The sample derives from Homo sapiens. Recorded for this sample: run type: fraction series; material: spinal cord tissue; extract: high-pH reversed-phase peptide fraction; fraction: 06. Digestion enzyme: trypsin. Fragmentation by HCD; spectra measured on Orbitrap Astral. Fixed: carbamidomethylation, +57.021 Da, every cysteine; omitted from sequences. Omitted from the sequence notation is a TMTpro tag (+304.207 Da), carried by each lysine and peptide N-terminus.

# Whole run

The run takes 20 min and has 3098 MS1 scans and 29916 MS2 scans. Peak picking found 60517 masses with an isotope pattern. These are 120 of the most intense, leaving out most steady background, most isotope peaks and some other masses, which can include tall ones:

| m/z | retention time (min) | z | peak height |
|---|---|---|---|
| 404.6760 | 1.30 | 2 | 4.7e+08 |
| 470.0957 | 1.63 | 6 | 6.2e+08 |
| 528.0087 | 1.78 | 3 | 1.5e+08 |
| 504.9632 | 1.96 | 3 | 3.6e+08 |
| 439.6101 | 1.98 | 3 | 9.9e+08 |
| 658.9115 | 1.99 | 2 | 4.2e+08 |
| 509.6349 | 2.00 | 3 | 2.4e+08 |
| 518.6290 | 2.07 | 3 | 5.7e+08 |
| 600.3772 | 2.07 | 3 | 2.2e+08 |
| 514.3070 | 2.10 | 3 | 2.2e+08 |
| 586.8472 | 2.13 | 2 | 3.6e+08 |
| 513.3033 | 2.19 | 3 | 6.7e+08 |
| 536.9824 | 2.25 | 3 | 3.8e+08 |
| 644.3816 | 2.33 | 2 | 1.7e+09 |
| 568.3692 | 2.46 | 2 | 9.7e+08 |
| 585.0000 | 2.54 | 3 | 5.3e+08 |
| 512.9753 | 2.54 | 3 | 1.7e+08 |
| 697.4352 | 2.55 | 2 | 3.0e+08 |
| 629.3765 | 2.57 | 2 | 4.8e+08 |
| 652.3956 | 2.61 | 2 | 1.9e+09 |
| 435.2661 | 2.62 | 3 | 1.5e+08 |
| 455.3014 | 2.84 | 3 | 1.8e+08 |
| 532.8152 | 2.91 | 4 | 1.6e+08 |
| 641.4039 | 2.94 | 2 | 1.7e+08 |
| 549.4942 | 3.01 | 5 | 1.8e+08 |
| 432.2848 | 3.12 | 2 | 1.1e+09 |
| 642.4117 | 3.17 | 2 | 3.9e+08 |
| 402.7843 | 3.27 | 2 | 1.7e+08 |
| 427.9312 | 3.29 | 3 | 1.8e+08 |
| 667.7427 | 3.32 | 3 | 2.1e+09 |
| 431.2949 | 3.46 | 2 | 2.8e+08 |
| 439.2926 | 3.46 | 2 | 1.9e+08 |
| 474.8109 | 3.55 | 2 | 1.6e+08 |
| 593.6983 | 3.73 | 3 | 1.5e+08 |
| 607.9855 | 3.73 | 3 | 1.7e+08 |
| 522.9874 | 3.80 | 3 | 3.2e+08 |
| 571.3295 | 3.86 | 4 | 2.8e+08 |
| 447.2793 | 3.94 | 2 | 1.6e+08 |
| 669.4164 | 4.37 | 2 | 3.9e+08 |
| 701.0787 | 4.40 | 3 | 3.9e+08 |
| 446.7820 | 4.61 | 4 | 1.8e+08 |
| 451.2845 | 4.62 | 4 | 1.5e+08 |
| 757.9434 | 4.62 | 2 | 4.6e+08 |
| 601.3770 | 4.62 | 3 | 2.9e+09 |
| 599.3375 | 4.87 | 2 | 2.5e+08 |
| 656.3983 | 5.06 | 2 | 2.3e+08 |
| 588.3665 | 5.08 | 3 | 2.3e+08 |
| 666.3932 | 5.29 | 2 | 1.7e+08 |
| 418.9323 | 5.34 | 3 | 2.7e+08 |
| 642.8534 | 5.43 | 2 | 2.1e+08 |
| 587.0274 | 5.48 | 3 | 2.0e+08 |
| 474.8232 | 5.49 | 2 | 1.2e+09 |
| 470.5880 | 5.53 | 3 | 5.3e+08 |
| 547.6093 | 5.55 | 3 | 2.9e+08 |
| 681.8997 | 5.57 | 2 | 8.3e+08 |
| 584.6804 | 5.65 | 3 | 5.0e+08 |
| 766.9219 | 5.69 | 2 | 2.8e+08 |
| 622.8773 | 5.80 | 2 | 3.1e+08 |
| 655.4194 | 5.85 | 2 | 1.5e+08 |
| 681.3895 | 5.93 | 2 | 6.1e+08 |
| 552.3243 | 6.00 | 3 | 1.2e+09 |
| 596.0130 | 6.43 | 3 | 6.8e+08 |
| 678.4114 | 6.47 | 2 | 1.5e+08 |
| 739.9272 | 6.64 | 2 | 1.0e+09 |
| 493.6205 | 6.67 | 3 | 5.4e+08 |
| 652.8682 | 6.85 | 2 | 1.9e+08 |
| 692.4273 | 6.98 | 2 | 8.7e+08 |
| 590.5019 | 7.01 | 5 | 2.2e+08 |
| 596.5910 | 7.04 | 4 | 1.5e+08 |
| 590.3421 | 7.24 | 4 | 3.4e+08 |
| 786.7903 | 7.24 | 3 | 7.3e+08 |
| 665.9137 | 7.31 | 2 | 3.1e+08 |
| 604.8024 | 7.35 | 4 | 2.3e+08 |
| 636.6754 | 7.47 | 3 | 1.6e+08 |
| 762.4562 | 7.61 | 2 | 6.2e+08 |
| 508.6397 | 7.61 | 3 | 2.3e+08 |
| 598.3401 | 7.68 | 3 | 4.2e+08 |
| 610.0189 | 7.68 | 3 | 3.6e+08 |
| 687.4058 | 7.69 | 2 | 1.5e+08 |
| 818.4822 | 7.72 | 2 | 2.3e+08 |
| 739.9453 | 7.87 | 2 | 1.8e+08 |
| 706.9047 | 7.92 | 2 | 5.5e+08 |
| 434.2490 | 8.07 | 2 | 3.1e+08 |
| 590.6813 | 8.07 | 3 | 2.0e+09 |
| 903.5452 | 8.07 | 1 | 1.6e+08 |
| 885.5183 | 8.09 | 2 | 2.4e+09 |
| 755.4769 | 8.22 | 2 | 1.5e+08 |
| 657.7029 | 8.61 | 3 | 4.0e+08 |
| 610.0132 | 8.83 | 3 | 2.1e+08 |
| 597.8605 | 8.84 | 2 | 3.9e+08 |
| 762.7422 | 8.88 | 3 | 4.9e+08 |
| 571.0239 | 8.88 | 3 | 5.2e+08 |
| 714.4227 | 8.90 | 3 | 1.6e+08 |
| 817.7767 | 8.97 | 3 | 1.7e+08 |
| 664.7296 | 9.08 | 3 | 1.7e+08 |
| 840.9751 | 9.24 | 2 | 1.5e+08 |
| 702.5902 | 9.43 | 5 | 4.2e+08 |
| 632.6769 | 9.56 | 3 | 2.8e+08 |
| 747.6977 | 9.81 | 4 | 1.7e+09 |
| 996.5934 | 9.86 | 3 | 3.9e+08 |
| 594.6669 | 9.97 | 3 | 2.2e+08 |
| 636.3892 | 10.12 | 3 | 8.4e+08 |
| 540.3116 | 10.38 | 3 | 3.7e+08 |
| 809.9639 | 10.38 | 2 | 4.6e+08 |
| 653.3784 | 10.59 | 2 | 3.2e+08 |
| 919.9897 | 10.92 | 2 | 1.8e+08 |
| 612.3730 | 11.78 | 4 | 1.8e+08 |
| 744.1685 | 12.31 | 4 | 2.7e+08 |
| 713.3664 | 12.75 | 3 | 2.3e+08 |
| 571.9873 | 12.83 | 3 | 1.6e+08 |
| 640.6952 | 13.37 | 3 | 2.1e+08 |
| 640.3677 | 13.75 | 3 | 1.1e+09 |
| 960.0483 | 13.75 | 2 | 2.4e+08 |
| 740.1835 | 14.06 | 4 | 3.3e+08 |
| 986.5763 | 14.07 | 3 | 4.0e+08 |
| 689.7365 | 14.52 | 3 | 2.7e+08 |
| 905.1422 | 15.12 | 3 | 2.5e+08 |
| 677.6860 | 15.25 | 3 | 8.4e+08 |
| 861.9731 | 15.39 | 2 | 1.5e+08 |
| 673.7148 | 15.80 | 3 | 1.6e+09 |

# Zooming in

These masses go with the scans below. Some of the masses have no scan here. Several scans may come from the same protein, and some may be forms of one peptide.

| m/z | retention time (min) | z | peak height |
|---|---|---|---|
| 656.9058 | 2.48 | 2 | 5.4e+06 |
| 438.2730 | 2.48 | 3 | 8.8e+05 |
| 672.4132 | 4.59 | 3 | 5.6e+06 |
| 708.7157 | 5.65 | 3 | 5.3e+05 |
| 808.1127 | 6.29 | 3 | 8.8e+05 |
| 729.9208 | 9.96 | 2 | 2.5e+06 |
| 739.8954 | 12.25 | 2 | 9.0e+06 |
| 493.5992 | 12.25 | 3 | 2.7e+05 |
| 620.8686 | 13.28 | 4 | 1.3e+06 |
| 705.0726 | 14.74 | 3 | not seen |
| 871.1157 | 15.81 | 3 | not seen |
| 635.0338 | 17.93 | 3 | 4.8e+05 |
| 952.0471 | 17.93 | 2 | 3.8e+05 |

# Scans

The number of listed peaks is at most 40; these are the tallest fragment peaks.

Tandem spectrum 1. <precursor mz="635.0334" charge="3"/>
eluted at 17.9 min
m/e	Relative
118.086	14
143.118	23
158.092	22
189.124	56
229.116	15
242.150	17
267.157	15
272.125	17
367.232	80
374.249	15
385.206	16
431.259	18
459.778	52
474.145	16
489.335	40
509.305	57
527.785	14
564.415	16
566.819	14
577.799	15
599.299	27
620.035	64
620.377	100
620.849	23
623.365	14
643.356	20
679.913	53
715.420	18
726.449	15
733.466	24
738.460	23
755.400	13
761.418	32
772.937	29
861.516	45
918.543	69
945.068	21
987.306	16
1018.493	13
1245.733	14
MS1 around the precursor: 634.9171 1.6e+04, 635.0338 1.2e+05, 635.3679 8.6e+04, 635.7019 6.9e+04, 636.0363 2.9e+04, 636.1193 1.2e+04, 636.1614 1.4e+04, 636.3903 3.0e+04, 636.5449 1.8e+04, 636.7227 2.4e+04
Annotated peaks: 118.086 y1 +V, 189.124 y2 +A, 489.335 b2 +AL, 620.377 b3 +M, 733.466 b4 +L, 861.516 b5 +Q, 918.543 b6 +G, 1245.733 b9 +VDL, 242.150 AVA internal, 272.125 GVD internal, 385.206 GVDL internal
Peptide: ALMLQGVDLLADAVAV
Confidence in the match: firm

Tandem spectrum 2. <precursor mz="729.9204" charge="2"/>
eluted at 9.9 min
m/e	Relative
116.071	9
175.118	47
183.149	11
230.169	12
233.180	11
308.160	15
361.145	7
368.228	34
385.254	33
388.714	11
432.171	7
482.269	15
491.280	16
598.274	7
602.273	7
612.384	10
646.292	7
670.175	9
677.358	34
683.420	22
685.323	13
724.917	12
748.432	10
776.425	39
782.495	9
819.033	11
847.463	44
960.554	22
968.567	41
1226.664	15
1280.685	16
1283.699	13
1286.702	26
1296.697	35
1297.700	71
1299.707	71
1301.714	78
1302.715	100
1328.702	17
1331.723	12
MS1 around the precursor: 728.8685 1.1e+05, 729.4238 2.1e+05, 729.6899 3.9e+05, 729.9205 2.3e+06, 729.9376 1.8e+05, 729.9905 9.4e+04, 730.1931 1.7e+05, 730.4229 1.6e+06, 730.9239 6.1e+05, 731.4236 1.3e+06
Annotated peaks: 175.118 y1 +R, 385.254 y3 +PL, 612.384 y5 +LN, 683.420 y6 +A, 782.495 y7 +V, 968.567 y8 +W, 491.280 b2 +GE, 677.358 b3 +W, 776.425 b4 +V, 847.463 b5 +A, 960.554 b6 +L, 368.228 y3-NH3, 482.269 y4-NH3, 748.432 a4
Peptide: GEWVALNPLR
Confidence in the match: firm

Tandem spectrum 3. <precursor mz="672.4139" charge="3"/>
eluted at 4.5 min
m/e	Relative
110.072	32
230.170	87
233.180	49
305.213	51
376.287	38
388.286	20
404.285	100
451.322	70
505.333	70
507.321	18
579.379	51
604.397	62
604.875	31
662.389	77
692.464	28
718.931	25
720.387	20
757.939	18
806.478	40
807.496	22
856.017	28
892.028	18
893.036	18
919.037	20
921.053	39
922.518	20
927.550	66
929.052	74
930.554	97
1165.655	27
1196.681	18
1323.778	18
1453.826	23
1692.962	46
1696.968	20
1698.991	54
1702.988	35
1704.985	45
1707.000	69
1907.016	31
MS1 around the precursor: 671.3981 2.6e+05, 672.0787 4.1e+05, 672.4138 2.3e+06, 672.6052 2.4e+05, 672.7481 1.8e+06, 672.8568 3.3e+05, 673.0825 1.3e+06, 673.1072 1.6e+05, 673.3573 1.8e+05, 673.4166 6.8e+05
Annotated peaks: 451.322 y1 +K, 579.379 y2 +Q, 692.464 y3 +I, 807.496 y4 +D, 922.518 y5 +D, 806.478 y9²⁺, 404.285 b1 +V, 505.333 b2 +T, 604.397 b3 +V, 604.875 b6²⁺ +GKD, 1323.778 b7 +D, 662.389 b7²⁺, 718.931 b8²⁺ +I, 376.287 a1, 720.387 GKDD internal, 305.213 cleaved tag
Peptide: VTVGKDDIQK
Confidence in the match: firm

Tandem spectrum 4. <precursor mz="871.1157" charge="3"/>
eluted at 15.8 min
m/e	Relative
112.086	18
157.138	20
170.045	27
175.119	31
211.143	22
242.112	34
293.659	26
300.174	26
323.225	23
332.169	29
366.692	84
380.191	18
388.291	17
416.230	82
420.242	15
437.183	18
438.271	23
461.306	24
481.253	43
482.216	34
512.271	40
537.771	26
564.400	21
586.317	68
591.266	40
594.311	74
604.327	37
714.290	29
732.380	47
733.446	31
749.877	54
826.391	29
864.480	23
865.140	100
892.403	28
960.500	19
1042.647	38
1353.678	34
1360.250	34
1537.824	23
Annotated peaks: 175.119 y1 +R, 482.216 y3 +CF, 1353.678 y11, 1537.824 y13 +LA, 420.242 b1 +D, 604.327 b3 +PS, 732.380 b4 +Q, 960.500 b6 +VE, 586.317 b3-H2O, 112.086 R-NH3 immonium
Peptide: DPSQVENLASSLQLITECFR
Confidence in the match: good

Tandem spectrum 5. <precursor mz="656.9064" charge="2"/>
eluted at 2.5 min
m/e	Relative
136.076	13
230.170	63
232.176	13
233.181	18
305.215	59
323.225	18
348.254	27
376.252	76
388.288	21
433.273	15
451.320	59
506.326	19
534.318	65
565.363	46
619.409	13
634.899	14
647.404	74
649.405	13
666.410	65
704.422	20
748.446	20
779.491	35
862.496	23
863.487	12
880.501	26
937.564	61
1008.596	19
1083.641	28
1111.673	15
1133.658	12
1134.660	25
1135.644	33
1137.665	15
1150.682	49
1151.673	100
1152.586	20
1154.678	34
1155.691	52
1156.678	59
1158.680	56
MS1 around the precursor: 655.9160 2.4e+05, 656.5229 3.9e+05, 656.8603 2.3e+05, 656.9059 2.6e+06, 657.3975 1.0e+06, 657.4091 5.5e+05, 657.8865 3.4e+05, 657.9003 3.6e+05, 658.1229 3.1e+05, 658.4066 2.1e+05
Annotated peaks: 451.320 y1 +K, 565.363 y2 +N, 666.410 y3 +T, 779.491 y4 +L, 937.564 y6 +GT, 376.252 b1 +A, 433.273 b2 +G, 534.318 b3 +T, 647.404 b4 +L, 748.446 b5 +T, 862.496 b6 +N, 348.254 a1, 506.326 a3, 619.409 a4, 305.215 cleaved tag
Peptide: AGTLTNK
Confidence in the match: firm

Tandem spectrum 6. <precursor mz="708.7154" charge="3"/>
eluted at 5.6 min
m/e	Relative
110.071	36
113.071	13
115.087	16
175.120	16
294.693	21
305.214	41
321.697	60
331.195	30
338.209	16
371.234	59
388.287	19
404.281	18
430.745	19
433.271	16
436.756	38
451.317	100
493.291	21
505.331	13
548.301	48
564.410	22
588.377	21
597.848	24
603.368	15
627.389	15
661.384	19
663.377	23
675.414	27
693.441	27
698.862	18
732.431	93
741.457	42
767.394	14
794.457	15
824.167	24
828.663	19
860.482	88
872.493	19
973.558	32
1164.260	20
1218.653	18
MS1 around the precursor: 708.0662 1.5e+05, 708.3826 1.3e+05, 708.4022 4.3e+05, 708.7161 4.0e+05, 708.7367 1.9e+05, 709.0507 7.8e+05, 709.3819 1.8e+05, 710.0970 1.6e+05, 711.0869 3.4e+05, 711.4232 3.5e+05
Annotated peaks: 451.317 y1 +K, 588.377 y2 +H, 294.693 y2²⁺, 675.414 y3 +S, 338.209 y3²⁺, 433.271 b1 +Q, 548.301 b2 +D, 661.384 b3 +L, 732.431 b4 +A, 860.482 b5 +Q, 973.558 b6 +L, 1218.653 b8 +MN, 110.071 H immonium, 305.214 cleaved tag
Peptide: QDLAQLMNSSGSHK
Confidence in the match: firm

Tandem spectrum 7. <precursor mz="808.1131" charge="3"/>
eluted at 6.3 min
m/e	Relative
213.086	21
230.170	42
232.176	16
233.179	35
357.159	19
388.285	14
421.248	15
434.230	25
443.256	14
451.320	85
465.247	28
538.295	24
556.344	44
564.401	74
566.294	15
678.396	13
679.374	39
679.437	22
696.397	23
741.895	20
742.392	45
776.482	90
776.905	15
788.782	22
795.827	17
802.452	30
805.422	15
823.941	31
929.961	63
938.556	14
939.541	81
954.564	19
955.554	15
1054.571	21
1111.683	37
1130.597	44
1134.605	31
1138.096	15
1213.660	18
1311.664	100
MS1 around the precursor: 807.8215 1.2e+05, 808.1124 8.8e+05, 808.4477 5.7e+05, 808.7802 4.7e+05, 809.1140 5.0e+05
Annotated peaks: 451.320 y1 +K, 564.401 y2 +I, 679.437 y3 +D, 776.482 y4 +P, 939.541 y5 +Y, 1054.571 y6 +D, 1311.664 y8 +PC, 465.247 b1 +C, 566.294 b2 +T, 679.374 b3 +L, 1111.683 b4 +K, 556.344 b4²⁺, 742.392 b7²⁺ +PCD, 823.941 b8²⁺ +Y, 929.961 b10²⁺ +PD, 538.295 a2, 802.452 p-NH3³⁺, 213.086 PD internal, 805.422 KPCD internal
Peptide: CTLKPCDYPDIK
Confidence in the match: firm

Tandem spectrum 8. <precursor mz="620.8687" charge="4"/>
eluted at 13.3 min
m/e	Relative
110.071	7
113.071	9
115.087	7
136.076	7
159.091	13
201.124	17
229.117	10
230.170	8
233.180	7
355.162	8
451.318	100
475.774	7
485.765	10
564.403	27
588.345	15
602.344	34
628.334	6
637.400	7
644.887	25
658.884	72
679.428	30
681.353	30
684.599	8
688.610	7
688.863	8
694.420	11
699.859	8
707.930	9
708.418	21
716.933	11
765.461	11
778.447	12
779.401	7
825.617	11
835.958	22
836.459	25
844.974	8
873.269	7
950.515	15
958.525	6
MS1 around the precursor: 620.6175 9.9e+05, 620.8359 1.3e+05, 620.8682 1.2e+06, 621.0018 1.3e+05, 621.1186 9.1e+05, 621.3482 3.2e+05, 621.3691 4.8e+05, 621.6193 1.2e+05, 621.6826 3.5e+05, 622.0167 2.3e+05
Annotated peaks: 451.318 y1 +K, 564.403 y2 +L, 679.428 y3 +D, 681.353 b3 +NFD, 475.774 b5²⁺ +LR, 602.344 b8²⁺ +PGV, 658.884 b9²⁺ +I, 708.418 b10²⁺ +V, 707.930 y10-NH3²⁺, 201.124 DL-CO internal, 229.117 DL internal
Peptide: NFDLRPGVIVRDLDLK with an M+2 precursor
Confidence in the match: good

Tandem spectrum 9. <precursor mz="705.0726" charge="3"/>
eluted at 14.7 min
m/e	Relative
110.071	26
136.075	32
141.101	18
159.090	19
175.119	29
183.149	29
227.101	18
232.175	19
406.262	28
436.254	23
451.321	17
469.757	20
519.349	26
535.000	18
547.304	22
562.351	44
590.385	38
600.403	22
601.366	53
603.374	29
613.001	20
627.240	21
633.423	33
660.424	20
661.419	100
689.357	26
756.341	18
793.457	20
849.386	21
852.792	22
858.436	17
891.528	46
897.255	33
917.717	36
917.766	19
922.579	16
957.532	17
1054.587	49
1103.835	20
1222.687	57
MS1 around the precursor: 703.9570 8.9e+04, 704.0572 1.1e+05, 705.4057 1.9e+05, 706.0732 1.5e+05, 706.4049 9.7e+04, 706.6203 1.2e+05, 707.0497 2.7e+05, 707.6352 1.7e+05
Annotated peaks: 175.119 y1 +R, 601.366 y5, 957.532 y8 +IQD, 1054.587 y9 +P, 1222.687 y11 +PA, 562.351 b3 +LSG, 661.419 b4 +V, 891.528 b6 +MV, 633.423 a4
Peptide: LSGVMVPAPIQDLEALR
Confidence in the match: good

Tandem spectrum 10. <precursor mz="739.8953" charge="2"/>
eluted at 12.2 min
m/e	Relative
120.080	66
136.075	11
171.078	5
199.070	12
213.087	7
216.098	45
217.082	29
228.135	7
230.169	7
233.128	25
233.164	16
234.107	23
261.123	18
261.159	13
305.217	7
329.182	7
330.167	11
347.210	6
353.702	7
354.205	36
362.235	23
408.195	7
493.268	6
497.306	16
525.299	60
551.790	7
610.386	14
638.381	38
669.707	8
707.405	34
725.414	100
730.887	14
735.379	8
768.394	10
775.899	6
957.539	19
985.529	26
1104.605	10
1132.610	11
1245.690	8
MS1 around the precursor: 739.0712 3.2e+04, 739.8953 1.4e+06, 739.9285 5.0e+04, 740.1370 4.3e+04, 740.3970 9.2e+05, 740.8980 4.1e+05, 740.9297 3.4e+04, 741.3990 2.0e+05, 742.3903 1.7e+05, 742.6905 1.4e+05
Annotated peaks: 234.107 y2 +NT, 362.235 b1 +G, 525.299 b2 +Y, 638.381 b3 +I, 725.414 b4 +S, 985.529 b6 +PY, 1132.610 b7 +F, 1245.690 b8 +I, 216.098 y2-H2O, 217.082 y2-NH3, 329.182 y3-H2O, 330.167 y3-NH3, 707.405 b4-H2O, 497.306 a2, 610.386 a3, 957.539 a6, 1104.605 a7, 730.887 p-H2O²⁺, 228.135 IN internal, 233.128 PY-CO internal, 233.164 FI-CO internal, 261.123 PY internal, 261.159 FI internal, 408.195 PYF internal, 120.080 F immonium, 136.075 Y immonium
Peptide: GYISPYFINT
Confidence in the match: firm

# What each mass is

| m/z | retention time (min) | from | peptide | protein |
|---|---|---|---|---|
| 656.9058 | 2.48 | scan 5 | AGTLTNK | NDUFS7 |
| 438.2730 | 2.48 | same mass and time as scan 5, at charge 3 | AGTLTNK | NDUFS7 |
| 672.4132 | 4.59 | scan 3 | VTVGKDDIQK | MYH11 |
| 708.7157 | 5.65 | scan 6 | QDLAQLMNSSGSHK | COPS4 |
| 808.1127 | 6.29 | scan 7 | CTLKPCDYPDIK | CFH |
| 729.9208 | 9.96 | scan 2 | GEWVALNPLR | CFH |
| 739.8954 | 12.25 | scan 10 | GYISPYFINT | HSPD1 |
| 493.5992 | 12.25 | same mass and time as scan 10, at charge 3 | GYISPYFINT | HSPD1 |
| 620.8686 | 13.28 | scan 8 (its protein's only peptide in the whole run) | NFDLRPGVIVRDLDLK with an M+2 precursor | MAT2A (or a close relative) (rests on one peptide) |
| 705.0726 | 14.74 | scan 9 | LSGVMVPAPIQDLEALR | ATXN10 |
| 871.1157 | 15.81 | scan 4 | DPSQVENLASSLQLITECFR | ATXN10 |
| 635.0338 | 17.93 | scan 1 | ALMLQGVDLLADAVAV | HSPD1 |
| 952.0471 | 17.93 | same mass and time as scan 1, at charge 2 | ALMLQGVDLLADAVAV | HSPD1 |

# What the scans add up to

- Scans 1 and 10: 2 peptides of 60 kDa heat shock protein, mitochondrial (HSPD1, P10809). These scans cover residues 38-53 and 222-231 of its 573 residues.
- Scans 2 and 7: 2 peptides of Complement factor H (CFH, P08603). These scans cover residues 69-78 and 320-331 of its 1231 residues.
- Scans 4 and 9: 2 peptides of Ataxin-10 (ATXN10, Q9UBB4). These scans cover residues 11-27 and 67-86 of its 475 residues.